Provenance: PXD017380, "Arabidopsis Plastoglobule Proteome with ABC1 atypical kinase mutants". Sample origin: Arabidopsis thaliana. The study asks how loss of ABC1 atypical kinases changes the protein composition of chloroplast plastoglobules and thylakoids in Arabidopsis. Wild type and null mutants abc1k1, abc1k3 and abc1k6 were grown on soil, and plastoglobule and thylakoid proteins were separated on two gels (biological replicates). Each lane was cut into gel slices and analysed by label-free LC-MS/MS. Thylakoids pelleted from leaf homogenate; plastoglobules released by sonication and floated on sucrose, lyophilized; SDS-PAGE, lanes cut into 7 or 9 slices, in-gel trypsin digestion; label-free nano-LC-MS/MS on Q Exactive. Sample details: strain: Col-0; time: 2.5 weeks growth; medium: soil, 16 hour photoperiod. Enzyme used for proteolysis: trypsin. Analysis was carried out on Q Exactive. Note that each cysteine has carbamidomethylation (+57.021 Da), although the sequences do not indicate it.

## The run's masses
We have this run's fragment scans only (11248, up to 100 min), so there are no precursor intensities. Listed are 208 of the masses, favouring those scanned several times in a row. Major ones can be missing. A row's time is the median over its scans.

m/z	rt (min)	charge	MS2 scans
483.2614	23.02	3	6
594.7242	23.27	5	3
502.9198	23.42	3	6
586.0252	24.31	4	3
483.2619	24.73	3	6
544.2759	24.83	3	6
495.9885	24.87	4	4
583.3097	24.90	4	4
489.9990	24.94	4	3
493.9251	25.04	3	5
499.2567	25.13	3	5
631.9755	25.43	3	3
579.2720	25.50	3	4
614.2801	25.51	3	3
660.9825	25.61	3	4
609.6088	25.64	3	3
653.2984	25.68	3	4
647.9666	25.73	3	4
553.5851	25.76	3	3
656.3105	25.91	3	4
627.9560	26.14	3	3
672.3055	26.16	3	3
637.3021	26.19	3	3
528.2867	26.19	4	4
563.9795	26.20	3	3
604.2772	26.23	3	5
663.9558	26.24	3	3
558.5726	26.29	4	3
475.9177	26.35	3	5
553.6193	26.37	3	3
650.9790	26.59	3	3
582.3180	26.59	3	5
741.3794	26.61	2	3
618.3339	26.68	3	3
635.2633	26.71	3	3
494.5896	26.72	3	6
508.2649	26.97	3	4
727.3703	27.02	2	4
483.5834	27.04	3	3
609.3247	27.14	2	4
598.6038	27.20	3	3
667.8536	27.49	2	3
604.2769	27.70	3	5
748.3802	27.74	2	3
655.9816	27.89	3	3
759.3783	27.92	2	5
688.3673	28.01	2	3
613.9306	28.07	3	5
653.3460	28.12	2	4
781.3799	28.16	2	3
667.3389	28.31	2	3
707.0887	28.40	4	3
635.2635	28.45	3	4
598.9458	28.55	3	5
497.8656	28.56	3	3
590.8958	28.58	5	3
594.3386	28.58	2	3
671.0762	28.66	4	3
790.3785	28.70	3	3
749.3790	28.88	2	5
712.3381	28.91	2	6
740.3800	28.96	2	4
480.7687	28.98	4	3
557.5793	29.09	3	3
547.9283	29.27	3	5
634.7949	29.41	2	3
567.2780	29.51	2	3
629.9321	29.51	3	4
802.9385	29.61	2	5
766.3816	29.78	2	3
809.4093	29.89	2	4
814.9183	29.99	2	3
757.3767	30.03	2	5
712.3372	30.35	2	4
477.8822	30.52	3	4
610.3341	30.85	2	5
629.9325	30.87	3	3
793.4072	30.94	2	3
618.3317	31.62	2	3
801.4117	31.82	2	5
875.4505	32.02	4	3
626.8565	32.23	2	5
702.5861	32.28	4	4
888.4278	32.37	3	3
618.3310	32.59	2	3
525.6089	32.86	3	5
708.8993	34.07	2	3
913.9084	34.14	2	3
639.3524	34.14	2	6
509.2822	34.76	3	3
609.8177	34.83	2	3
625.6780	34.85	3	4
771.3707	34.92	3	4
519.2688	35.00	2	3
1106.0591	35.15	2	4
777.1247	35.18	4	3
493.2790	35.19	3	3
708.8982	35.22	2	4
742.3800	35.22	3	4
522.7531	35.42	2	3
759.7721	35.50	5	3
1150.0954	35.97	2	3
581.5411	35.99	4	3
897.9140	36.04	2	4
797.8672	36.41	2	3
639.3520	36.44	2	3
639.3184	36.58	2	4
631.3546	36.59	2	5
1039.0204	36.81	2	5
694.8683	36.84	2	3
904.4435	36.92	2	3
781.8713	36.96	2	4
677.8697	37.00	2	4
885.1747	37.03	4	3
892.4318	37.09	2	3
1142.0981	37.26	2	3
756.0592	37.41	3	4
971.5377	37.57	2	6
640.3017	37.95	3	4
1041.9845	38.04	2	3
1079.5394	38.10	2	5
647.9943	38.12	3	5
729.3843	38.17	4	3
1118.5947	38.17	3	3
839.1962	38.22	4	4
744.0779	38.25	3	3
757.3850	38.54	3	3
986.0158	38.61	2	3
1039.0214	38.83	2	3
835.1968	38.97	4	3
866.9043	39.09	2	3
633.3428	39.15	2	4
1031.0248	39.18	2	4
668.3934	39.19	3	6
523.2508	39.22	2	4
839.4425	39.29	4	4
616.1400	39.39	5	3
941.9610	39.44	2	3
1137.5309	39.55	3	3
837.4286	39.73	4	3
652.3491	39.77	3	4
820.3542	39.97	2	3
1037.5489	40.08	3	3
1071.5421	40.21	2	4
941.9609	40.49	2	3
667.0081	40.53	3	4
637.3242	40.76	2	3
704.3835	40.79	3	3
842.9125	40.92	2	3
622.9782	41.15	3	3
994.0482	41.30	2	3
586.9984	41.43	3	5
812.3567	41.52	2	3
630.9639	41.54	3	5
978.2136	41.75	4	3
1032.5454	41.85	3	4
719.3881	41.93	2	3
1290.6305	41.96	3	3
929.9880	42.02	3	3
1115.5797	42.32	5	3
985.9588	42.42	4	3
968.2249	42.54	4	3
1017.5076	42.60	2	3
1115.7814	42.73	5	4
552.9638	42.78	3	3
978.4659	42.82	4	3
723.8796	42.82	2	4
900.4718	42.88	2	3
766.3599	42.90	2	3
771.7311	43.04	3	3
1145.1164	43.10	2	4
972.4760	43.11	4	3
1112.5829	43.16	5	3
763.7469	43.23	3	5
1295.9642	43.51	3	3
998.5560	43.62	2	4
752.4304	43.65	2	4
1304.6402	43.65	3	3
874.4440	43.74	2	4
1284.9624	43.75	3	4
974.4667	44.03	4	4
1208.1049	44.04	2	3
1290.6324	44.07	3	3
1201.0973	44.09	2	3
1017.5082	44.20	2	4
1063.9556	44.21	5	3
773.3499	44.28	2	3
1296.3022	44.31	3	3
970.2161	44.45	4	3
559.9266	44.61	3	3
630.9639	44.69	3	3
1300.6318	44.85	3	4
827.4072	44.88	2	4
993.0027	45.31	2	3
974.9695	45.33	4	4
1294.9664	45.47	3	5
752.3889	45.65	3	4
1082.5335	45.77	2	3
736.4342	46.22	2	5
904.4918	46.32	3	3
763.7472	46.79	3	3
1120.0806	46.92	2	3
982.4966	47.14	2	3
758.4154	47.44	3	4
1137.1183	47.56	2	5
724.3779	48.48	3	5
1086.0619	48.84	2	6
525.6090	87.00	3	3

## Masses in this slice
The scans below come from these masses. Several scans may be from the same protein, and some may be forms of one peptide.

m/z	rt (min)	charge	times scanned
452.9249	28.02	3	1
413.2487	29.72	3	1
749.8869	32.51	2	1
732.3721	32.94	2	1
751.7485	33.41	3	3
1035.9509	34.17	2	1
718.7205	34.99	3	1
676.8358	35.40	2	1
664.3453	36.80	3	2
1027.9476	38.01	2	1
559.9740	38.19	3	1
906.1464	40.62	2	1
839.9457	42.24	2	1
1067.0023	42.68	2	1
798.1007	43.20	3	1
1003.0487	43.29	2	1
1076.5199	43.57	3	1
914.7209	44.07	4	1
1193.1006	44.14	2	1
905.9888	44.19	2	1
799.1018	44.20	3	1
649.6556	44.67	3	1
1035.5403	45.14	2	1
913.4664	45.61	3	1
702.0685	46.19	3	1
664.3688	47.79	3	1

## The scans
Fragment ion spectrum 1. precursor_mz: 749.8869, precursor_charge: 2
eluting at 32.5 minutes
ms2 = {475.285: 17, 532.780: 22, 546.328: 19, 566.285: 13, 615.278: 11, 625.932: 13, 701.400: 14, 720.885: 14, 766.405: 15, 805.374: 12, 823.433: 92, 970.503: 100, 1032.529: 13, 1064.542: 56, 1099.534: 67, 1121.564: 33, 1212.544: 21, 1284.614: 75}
Assignment: TLGQEFGGYATQVK - 99%
Protein: Fumarate hydratase 1, mitochondrial (FUM1, P93033)
Annotated peaks: {"970.50": "y9", "823.43": "y8", "1284.61": "y12", "1099.53": "y10", "475.29": "y4", "766.41": "y7"}

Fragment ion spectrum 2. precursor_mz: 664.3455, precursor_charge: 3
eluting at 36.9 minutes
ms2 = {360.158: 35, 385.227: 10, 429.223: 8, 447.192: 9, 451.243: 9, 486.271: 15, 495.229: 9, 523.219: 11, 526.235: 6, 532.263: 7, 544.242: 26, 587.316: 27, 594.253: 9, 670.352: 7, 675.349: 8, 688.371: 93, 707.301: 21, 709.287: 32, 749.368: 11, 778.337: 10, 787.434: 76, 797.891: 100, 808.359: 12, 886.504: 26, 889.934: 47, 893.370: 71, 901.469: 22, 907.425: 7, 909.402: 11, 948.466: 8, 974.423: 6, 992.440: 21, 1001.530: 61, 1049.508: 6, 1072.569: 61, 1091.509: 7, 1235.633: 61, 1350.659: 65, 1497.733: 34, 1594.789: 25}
Assignment: VIPSPFDYADVVTTTTHK - 99%
Protein: Serine hydroxymethyltransferase 1, mitochondrial (SHM1, Q9SZJ5)
Annotated peaks: {"797.89": "y14++", "688.37": "y6", "787.43": "y7", "1350.66": "y12", "1235.63": "y11", "1001.53": "y9", "1072.57": "y10", "889.93": "y16++", "360.16": "internal PFD", "1497.73": "y13", "709.29": "internal PFDYAD", "587.32": "y5", "886.50": "y8", "544.24": "internal PSPFD", "1594.79": "y14", "486.27": "y4", "523.22": "internal PFDY", "749.37": "y13++", "447.19": "internal SPFD", "670.35": "y6-H2O"}

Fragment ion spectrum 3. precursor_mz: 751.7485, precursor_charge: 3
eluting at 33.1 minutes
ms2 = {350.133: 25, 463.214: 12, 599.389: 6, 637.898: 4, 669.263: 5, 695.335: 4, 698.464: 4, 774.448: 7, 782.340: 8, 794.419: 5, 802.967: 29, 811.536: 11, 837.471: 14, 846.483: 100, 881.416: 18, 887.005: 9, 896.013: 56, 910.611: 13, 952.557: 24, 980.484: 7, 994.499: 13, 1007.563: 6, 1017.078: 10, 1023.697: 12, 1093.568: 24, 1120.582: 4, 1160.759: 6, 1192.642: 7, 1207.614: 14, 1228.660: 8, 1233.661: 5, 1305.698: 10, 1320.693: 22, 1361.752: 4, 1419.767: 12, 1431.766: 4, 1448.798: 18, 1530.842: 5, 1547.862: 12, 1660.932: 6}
Assignment: GYELVSGGTDNHLVLVNLKPK - 99%
Protein: Serine hydroxymethyltransferase 1, mitochondrial (SHM1, Q9SZJ5)
Annotated peaks: {"846.48": "y16++", "896.01": "y17++", "802.97": "y15++", "350.13": "b3", "952.56": "y18++", "837.47": "y16-H2O++", "910.61": "y8", "1547.86": "y14", "463.21": "b4", "1023.70": "y9", "811.54": "y7", "1017.08": "y19++", "887.01": "y17-H2O++", "774.45": "y14++", "1160.76": "y10", "599.39": "y5", "1530.84": "y14-NH3", "637.90": "y11++", "698.46": "y6"}

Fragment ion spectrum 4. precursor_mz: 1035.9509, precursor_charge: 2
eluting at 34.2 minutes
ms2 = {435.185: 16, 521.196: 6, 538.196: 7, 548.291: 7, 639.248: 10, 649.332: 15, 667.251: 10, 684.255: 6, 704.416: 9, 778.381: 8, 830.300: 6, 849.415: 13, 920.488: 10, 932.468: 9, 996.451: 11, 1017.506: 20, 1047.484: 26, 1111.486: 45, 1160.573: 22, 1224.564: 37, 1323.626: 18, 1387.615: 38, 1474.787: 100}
Assignment: YYGGNEYIDM(ox)AETLCQK - 99%
Protein: Serine hydroxymethyltransferase 1, mitochondrial (SHM1, Q9SZJ5) (or a close relative)
Annotated peaks: {"1111.49": "y9", "1387.62": "y11", "1224.56": "y10", "1047.48": "y9-CH4SO", "1323.63": "y11-CH4SO", "649.33": "y5", "849.42": "y7", "996.45": "y8", "778.38": "y6", "538.20": "b5-NH3", "548.29": "y4", "830.30": "b7-NH3", "684.26": "b6"}

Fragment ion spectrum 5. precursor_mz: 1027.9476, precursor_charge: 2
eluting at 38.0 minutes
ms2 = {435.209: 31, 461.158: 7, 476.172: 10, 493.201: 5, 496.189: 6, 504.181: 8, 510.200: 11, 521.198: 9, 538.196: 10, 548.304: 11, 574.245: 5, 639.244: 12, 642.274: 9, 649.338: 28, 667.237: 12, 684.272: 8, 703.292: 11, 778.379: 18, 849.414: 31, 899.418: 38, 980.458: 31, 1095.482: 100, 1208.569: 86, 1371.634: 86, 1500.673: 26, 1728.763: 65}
Against scan 4, this peptide measures about 16.01 Da lighter. Shared peaks include scan 4's y5, y6 and y7. Moved by the same mass: scan 4's y8 to 980.46, y9 to 1095.48, y10 to 1208.57, y11 to 1371.63.
Assignment: YYGGNEYIDMAETLCQK - 99%
Protein: Serine hydroxymethyltransferase 1, mitochondrial (SHM1, Q9SZJ5) (or a close relative)
Annotated peaks: {"1095.48": "y9", "1371.63": "y11", "1208.57": "y10", "1728.76": "y15", "980.46": "y8", "849.41": "y7", "435.21": "y3", "649.34": "y5", "1500.67": "y12", "778.38": "y6", "667.24": "b6-NH3", "538.20": "b5-NH3", "684.27": "b6"}

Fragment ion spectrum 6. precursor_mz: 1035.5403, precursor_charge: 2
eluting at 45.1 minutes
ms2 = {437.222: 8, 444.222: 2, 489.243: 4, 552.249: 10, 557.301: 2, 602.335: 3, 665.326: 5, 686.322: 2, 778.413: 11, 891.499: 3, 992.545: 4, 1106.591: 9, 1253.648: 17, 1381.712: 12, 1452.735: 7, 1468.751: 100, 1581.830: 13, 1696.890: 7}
Assignment: LFNNISQFNTILIDFDR - 99%
Protein: Adenylosuccinate lyase (At4g18440, Q8RY94)
Annotated peaks: {"1468.75": "y12", "1253.65": "y10", "1581.83": "y13", "1381.71": "y11", "778.41": "y6", "552.25": "y4", "1106.59": "y9", "437.22": "y3", "665.33": "y5", "489.24": "b4", "992.55": "y8", "891.50": "y7", "602.34": "b5"}

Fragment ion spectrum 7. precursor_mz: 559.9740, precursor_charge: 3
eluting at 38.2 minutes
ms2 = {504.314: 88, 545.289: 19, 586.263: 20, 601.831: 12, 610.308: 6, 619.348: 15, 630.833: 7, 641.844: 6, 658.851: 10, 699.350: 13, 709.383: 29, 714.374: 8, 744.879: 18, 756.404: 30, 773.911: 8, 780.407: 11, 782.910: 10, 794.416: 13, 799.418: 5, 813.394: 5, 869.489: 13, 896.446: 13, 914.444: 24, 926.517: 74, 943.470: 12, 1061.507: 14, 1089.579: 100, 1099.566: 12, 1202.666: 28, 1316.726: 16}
Assignment: IFTNLYGLHDPFLK - 99%
Protein: NADH dehydrogenase [ubiquinone] flavoprotein 1, mitochondrial (At5g08530, Q9FNN5)
Annotated peaks: {"1089.58": "y9", "504.31": "y4", "926.52": "y8", "756.40": "y6", "709.38": "y12++", "1202.67": "y10", "545.29": "y9++", "1316.73": "y11", "619.35": "y5", "869.49": "y7", "601.83": "y10++", "782.91": "y13++", "658.85": "y11++", "773.91": "y13-H2O++"}

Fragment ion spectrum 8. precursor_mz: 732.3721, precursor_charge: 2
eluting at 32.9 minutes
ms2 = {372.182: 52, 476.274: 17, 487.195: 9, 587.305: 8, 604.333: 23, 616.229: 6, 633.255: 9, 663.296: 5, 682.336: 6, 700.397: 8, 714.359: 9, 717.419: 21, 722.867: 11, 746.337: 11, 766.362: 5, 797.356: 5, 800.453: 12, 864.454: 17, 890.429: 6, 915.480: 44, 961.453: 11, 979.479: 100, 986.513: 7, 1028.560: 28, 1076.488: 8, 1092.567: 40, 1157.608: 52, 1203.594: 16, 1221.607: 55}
Assignment: LEEIDM(ox)LQEVTK - 99%
Protein: NADH dehydrogenase [ubiquinone] flavoprotein 1, mitochondrial (At5g08530, Q9FNN5)
Annotated peaks: {"979.48": "y8", "1221.61": "y10", "372.18": "b3", "1157.61": "y10-CH4SO", "915.48": "y8-CH4SO", "1092.57": "y9", "604.33": "y5", "717.42": "y6", "864.45": "y7", "476.27": "y4", "1203.59": "y10-H2O", "800.45": "y7-CH4SO", "587.31": "y5-NH3", "700.40": "y6-NH3"}

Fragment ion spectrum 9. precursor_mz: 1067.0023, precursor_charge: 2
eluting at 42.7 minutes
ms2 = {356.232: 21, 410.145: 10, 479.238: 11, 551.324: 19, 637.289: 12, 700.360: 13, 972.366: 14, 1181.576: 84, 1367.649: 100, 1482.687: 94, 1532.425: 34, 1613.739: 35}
Assignment: ILEYMDWGDDETLGTFVK picked at isotope +1 - 90%
Protein: Adenylate kinase 5, chloroplastic (At5g35170, Q8VYL1)
Annotated peaks: {"1367.65": "y12", "1482.69": "y13", "1181.58": "y11", "1613.74": "y14", "551.32": "y5", "410.15": "internal YMD"}

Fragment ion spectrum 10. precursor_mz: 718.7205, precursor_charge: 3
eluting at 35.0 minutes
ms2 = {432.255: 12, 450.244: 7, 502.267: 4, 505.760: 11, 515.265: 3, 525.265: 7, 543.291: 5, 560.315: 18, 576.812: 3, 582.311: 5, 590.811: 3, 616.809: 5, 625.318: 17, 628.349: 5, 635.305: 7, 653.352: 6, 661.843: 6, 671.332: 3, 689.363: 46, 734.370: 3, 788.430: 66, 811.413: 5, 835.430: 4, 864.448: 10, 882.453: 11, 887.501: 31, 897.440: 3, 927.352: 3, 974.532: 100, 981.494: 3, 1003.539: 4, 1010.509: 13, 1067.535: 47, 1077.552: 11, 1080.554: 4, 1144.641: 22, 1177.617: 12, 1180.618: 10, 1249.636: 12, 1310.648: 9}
Assignment: LM(ox)LAHAASAQGISVVEQVTGR - 99%
Protein: Dihydrolipoyl dehydrogenase 2, chloroplastic (LPD2, F4JLP5)
Annotated peaks: {"974.53": "y9", "788.43": "y7", "1067.54": "b11", "689.36": "y6", "887.50": "y8", "1144.64": "y11", "560.32": "y5", "625.32": "b13-H2O++", "1010.51": "b10", "1249.64": "b13-H2O", "432.26": "y4", "882.45": "b9", "505.76": "b10++", "864.45": "b9-H2O", "1180.62": "b12", "525.27": "b11-H2O++", "653.35": "b6", "811.41": "b8", "582.31": "b5", "543.29": "y5-NH3", "1003.54": "b11-CH4SO", "981.49": "b20-H2O++", "590.81": "b12++"}

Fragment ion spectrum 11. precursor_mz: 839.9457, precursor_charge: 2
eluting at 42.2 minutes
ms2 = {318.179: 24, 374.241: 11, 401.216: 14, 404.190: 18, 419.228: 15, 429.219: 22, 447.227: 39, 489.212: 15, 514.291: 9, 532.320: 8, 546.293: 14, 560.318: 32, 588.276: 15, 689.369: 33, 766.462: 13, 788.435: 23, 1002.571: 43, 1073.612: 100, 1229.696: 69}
Assignment: SGTGFGVATLVEWVQK - 90%
Protein: Leucine aminopeptidase 1 (LAP1, P30184)
Annotated peaks: {"1073.61": "y9", "1229.70": "y11", "1002.57": "y8", "689.37": "y5", "560.32": "y4", "788.44": "y6", "489.21": "b6-H2O", "588.28": "b7-H2O", "374.24": "y3"}

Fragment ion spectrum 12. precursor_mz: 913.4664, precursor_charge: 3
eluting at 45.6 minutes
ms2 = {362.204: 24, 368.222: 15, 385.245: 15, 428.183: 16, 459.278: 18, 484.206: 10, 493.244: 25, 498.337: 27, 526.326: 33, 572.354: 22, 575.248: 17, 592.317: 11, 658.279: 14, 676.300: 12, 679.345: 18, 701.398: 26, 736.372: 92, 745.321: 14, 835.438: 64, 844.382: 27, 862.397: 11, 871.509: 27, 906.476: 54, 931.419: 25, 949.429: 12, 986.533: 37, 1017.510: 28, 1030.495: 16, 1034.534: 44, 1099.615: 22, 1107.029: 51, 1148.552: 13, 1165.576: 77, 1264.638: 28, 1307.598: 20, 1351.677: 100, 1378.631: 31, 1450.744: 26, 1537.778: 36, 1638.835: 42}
Assignment: GLELIPSENFTSVSVMQAVGSVMTNK - 99%
Protein: Serine hydroxymethyltransferase 1, mitochondrial (SHM1, Q9SZJ5)
Annotated peaks: {"1351.68": "y13", "736.37": "y7", "1165.58": "y11", "835.44": "y8", "906.48": "y9", "1107.03": "y21++", "1034.53": "y10", "1638.84": "y16", "1537.78": "y15", "526.33": "b5", "1264.64": "y12", "1017.51": "y10-NH3", "1450.74": "y14", "493.24": "y4", "362.20": "y3", "679.35": "y6", "575.25": "internal PSENF", "428.18": "internal PSEN", "1148.55": "y11-NH3", "676.30": "internal PSENFT", "592.32": "y5"}

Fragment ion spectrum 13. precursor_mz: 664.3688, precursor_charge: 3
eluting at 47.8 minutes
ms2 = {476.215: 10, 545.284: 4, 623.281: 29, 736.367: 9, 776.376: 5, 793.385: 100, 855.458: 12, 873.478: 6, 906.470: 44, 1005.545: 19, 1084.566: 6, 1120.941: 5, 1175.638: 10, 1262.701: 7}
Assignment: LSSVSALASGIVLGLFEDGR - 90%
Protein: Leucine aminopeptidase 1 (LAP1, P30184)
Annotated peaks: {"793.39": "y7", "906.47": "y8", "623.28": "y5", "1005.55": "y9", "855.46": "b10-H2O", "476.22": "y4", "1175.64": "y11", "736.37": "y6", "873.48": "b10", "545.28": "b6"}

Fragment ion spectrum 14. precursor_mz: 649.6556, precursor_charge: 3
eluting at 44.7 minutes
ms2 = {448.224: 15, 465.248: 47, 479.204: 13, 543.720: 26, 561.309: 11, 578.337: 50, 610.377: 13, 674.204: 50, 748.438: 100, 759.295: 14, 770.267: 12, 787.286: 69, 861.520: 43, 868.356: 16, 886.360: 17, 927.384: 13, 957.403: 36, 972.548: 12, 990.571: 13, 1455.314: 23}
Assignment: FDGNSELVAELVALNGFK with an aluminium ion in place of three protons (+23.958 Da); the site is not settled - 40% / something else - 60%
Protein: Rhodanese-like domain-containing protein 4, chloroplastic (STR4, Q9M158), if the peptide is right
Annotated peaks: {"748.44": "y7", "787.29": "b7", "674.20": "b6", "578.34": "y5", "465.25": "y4", "861.52": "y8", "957.40": "b9", "886.36": "b8", "868.36": "b8-H2O", "448.22": "y4-NH3", "759.30": "a7", "990.57": "y9", "770.27": "b7-NH3", "972.55": "y9-H2O", "561.31": "y5-NH3"}

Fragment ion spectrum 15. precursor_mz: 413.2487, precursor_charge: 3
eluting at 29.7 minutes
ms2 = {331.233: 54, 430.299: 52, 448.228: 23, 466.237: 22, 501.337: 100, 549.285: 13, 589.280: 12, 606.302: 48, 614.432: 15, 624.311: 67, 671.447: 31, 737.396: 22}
Assignment: NHTITGLAVALK - 99%
Protein: Serine hydroxymethyltransferase 1, mitochondrial (SHM1, Q9SZJ5) (or a close relative)
Annotated peaks: {"501.34": "y5", "624.31": "b6", "331.23": "y3", "430.30": "y4", "606.30": "b6-H2O", "671.45": "y7", "448.23": "b4-H2O", "466.24": "b4", "737.40": "b7", "614.43": "y6", "549.29": "b5-H2O"}

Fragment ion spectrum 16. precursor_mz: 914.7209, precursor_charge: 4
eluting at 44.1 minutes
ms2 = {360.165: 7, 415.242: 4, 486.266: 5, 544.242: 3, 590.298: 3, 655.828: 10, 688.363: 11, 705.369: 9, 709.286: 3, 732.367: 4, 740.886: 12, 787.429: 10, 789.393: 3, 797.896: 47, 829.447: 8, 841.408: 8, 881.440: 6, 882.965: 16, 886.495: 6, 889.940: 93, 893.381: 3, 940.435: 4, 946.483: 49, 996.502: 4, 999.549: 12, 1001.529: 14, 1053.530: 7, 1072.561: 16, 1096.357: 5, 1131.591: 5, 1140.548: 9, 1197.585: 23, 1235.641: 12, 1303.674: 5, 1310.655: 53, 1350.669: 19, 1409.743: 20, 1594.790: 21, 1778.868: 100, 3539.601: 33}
Against scan 2, the neutral mass is about 1664.84 Da heavier. Shared peaks include scan 2's y8, y9, y10, y11, y12, y14, y14++ and y16++.
Assignment: AVMLADMAHISGLVAANVIPSPFDYADVVTTTTHK - 99%
Protein: Serine hydroxymethyltransferase 1, mitochondrial (SHM1, Q9SZJ5)
Annotated peaks: {"1778.87": "y16", "889.94": "y16++", "1310.66": "b13", "946.48": "y17++", "797.90": "y14++", "1197.59": "b12", "1594.79": "y14", "1409.74": "b14", "1350.67": "y12", "1072.56": "y10", "882.97": "b18++", "1001.53": "y9", "1235.64": "y11", "740.89": "b15++", "688.36": "y6", "655.83": "b13++", "787.43": "y7", "1140.55": "b11", "705.37": "b14++", "841.41": "y15++", "1053.53": "b10", "886.50": "y8", "486.27": "b5", "940.44": "b9", "415.24": "b4", "789.39": "y14-NH3++", "544.24": "internal PSPFD", "709.29": "internal PFDYAD"}

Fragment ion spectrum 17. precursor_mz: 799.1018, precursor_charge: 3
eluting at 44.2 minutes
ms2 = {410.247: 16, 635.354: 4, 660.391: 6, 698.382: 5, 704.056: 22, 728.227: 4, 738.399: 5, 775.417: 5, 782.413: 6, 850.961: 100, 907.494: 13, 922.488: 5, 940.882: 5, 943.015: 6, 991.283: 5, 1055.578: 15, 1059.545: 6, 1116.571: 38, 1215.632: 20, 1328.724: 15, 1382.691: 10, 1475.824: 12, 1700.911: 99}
Assignment: VWPQAIPQFLVGHFDILDTAK - 99%
Protein: Protoporphyrinogen oxidase 1, chloroplastic (PPOX1, P55826)
Annotated peaks: {"850.96": "y15++", "1700.91": "y15", "1116.57": "y10", "1215.63": "y11", "1055.58": "y19++", "1328.72": "y12", "907.49": "y16++", "1059.55": "y9", "660.39": "y6", "943.02": "y17++", "775.42": "y7", "738.40": "y13++", "922.49": "y8", "635.35": "internal PQAIPQ"}

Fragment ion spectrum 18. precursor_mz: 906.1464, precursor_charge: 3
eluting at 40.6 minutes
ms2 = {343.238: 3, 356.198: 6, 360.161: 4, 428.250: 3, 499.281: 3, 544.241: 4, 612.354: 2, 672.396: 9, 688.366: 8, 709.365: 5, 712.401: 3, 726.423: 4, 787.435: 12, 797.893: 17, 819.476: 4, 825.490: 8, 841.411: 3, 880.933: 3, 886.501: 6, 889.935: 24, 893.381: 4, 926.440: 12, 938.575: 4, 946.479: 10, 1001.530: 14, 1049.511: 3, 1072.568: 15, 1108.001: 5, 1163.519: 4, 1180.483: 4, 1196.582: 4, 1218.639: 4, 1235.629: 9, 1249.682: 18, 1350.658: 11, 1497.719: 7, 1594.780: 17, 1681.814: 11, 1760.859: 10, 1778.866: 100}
Against scan 2, this peptide measures about 725.40 Da heavier. The peaks in common include scan 2's y9, y10, y11, y12, y13, y14, y14++ and y16++.
Assignment: ISGLVAANVIPSPFDYADVVTTTTHK - 99%
Protein: Serine hydroxymethyltransferase 1, mitochondrial (SHM1, Q9SZJ5)
Annotated peaks: {"1778.87": "y16", "889.94": "y16++", "1594.78": "y14", "797.89": "y14++", "1072.57": "y10", "1001.53": "y9", "787.44": "y7", "1350.66": "y12", "1681.81": "y15", "946.48": "y17++", "1760.86": "y16-H2O", "1235.63": "y11", "688.37": "y6", "825.49": "b9", "1497.72": "y13", "886.50": "y8", "544.24": "internal PSPFD", "726.42": "b8", "938.58": "b10", "841.41": "y15++", "880.93": "y16-H2O++"}

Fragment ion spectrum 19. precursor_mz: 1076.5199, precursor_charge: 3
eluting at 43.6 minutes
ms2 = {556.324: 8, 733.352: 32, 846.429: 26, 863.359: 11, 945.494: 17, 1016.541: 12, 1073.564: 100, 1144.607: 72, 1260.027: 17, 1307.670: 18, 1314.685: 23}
Assignment: TFSTEDEAIQLANDSQYGLAGAVLSNDLER - 60% / something else - 40%
Protein: Aminoaldehyde dehydrogenase ALDH10A9, peroxisomal (ALDH10A9, Q9STS1), if the peptide is right
Annotated peaks: {"1073.56": "y10", "1144.61": "y11", "733.35": "y6", "846.43": "y7", "1314.69": "y13", "945.49": "y8", "1016.54": "y9"}

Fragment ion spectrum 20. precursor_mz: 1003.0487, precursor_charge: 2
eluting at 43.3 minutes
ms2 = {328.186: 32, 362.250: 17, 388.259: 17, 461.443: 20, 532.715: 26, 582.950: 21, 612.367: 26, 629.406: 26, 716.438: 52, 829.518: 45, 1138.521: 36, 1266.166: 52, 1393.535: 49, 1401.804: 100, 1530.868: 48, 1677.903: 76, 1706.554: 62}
Assignment: EVVFEETQTLLSQIQLK - 90%
Protein: Adenylate kinase 5, chloroplastic (At5g35170, Q8VYL1)
Annotated peaks: {"1401.80": "y12", "1677.90": "y14", "716.44": "y6", "1530.87": "y13", "829.52": "y7", "328.19": "b3", "612.37": "y5-NH3", "629.41": "y5", "388.26": "y3"}

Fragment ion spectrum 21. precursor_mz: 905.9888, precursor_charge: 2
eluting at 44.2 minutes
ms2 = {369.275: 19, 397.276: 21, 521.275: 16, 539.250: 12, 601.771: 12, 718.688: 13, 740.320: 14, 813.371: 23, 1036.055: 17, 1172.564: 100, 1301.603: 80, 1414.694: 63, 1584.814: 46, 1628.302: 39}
Assignment: LLGLIEPYVYEWTSK - 90%
Protein: D-2-hydroxyglutarate dehydrogenase, mitochondrial (D2HGDH, O23240)
Annotated peaks: {"1172.56": "y9", "1301.60": "y10", "1414.69": "y11", "1584.81": "y13", "813.37": "y6", "397.28": "b4", "521.28": "y4"}

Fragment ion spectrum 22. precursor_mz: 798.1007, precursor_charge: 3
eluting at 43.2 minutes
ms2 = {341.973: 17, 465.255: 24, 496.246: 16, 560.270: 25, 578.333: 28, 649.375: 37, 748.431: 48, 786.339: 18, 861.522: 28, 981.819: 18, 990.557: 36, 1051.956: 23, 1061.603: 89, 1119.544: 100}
Assignment: ILDKFDGNSELVAELVALNGFK - 90%
Protein: Rhodanese-like domain-containing protein 4, chloroplastic (STR4, Q9M158)
Annotated peaks: {"1119.54": "b10", "1061.60": "y10", "748.43": "y7", "649.38": "y6", "990.56": "y9", "861.52": "y8", "578.33": "y5", "560.27": "b10++", "465.26": "y4"}

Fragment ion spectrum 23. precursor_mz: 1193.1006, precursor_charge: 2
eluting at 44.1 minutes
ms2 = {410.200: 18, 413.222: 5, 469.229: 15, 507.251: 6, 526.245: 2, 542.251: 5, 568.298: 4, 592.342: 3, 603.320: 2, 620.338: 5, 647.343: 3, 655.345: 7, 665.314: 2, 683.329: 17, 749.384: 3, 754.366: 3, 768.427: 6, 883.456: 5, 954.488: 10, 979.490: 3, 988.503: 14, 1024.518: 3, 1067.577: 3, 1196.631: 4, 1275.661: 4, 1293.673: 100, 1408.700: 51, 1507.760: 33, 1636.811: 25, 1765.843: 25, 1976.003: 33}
Assignment: (pyro)-QLNAPLEEVDPEIADIIEHEK - 99%
Protein: Serine hydroxymethyltransferase 1, mitochondrial (SHM1, Q9SZJ5)
Annotated peaks: {"1293.67": "y11", "1408.70": "y12", "1507.76": "y13", "1976.00": "y17", "1636.81": "y14", "1765.84": "y15", "410.20": "b4", "683.33": "internal PLEEVD", "469.23": "internal PLEE", "988.50": "y17++", "954.49": "y8", "655.35": "y5", "507.25": "b5", "768.43": "y6", "620.34": "b6", "542.25": "y4", "883.46": "y7", "413.22": "y3", "1275.66": "y11-H2O", "568.30": "internal PLEEV", "1196.63": "y10", "979.49": "y17-H2O++", "1067.58": "y9", "749.38": "b7", "647.34": "y11++", "603.32": "b6-NH3"}

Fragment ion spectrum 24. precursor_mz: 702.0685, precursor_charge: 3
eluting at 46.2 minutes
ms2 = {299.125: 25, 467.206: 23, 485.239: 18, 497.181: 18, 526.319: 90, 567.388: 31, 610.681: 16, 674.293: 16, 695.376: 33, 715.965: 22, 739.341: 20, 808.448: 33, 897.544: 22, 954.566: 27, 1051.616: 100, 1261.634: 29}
Assignment: GGWDNLLAIIPGGSSVPLIPK - 60% / something else - 40%
Protein: NADH dehydrogenase [ubiquinone] flavoprotein 1, mitochondrial (At5g08530, Q9FNN5), if the peptide is right
Annotated peaks: {"1051.62": "y11", "567.39": "y5", "954.57": "y10", "897.54": "y9", "739.34": "b7-NH3", "485.24": "internal PGGSSV"}

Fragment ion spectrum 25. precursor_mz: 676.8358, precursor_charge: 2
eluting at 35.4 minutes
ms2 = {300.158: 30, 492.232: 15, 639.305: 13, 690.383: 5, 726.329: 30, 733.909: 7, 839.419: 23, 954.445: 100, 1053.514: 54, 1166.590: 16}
Assignment: GELVDLSFSEEK - 99%
Protein: tryptophan synthase (AXX17_At5g35860, A0A178UFQ0)
Annotated peaks: {"954.45": "y8", "1053.51": "y9", "300.16": "b3", "726.33": "y6", "839.42": "y7", "1166.59": "y10", "492.23": "y4", "639.31": "y5"}

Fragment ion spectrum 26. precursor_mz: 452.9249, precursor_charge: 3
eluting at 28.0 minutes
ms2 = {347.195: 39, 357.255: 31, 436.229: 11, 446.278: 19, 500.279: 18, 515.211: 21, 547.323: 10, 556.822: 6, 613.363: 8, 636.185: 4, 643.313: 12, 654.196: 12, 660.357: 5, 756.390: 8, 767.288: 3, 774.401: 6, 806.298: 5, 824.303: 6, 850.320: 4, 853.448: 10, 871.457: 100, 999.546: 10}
Assignment: MLIKPNSTDPLK - 99%
Protein: Protoporphyrinogen oxidase 1, chloroplastic (PPOX1, P55826)
Annotated peaks: {"871.46": "y8", "357.26": "y3", "515.21": "internal PNSTD", "500.28": "y9++", "436.23": "y8++", "999.55": "y9", "853.45": "y8-H2O", "756.39": "y7-H2O", "613.36": "y11++", "556.82": "y10++", "774.40": "y7", "660.36": "y6"}

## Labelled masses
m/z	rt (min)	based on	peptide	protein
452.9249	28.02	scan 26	MLIKPNSTDPLK	PPOX1
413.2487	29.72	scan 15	NHTITGLAVALK	SHM1 (or a close relative)
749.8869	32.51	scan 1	TLGQEFGGYATQVK	FUM1
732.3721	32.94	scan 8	LEEIDM(ox)LQEVTK	At5g08530
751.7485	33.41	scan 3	GYELVSGGTDNHLVLVNLKPK	SHM1
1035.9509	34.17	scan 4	YYGGNEYIDM(ox)AETLCQK	SHM1 (or a close relative)
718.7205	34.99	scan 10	LM(ox)LAHAASAQGISVVEQVTGR	LPD2
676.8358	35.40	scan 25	GELVDLSFSEEK	tryptophan synthase (A0A178UFQ0)
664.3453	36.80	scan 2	VIPSPFDYADVVTTTTHK	SHM1
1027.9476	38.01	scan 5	YYGGNEYIDMAETLCQK	SHM1 (or a close relative)
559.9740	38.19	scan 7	IFTNLYGLHDPFLK	At5g08530
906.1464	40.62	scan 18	ISGLVAANVIPSPFDYADVVTTTTHK	SHM1
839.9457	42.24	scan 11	SGTGFGVATLVEWVQK	LAP1
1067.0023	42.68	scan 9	ILEYMDWGDDETLGTFVK picked at isotope +1	At5g35170
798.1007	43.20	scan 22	ILDKFDGNSELVAELVALNGFK	STR4
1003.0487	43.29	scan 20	EVVFEETQTLLSQIQLK	At5g35170
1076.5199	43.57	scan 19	TFSTEDEAIQLANDSQYGLAGAVLSNDLER (uncertain)	ALDH10A9, if the peptide is right
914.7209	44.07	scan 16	AVMLADMAHISGLVAANVIPSPFDYADVVTTTTHK	SHM1
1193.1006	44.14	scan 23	(pyro)-QLNAPLEEVDPEIADIIEHEK	SHM1
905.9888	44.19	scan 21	LLGLIEPYVYEWTSK	D2HGDH
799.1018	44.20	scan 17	VWPQAIPQFLVGHFDILDTAK	PPOX1
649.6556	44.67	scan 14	FDGNSELVAELVALNGFK and an aluminium ion in place of three protons (+23.958 Da), position not fixed by the fragments (only a guess)	STR4, if the peptide is right
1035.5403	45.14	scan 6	LFNNISQFNTILIDFDR	Adenylosuccinate lyase (Q8RY94)
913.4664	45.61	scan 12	GLELIPSENFTSVSVMQAVGSVMTNK	SHM1
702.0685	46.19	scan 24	GGWDNLLAIIPGGSSVPLIPK (uncertain)	At5g08530, if the peptide is right
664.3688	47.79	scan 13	LSSVSALASGIVLGLFEDGR	LAP1

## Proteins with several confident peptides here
- Scans 2, 3, 4, 5, 12, 15, 16, 18 and 23: 8 peptides of Serine hydroxymethyltransferase 1, mitochondrial (SHM1, Q9SZJ5). These scans cover residues 50-70, 76-101, 111-127, 252-286, 334-345 and 374-394 of its 517 residues. 2 of the peptides could also come from a close relative.
- Scans 7 and 8: 2 peptides of NADH dehydrogenase [ubiquinone] flavoprotein 1, mitochondrial (At5g08530, Q9FNN5). These scans cover residues 64-77 and 429-440 of its 486 residues. Scan 24 may belong here too.
- Scans 9 and 20: 2 peptides of Adenylate kinase 5, chloroplastic (At5g35170, Q8VYL1). These scans cover residues 272-288 and 407-424 of its 588 residues.
- Scans 11 and 13: 2 peptides of Leucine aminopeptidase 1 (LAP1, P30184). These scans cover residues 145-164 and 501-516 of its 520 residues.
- Scans 17 and 26: 2 peptides of Protoporphyrinogen oxidase 1, chloroplastic (PPOX1, P55826). These scans cover residues 454-465 and 470-490 of its 537 residues.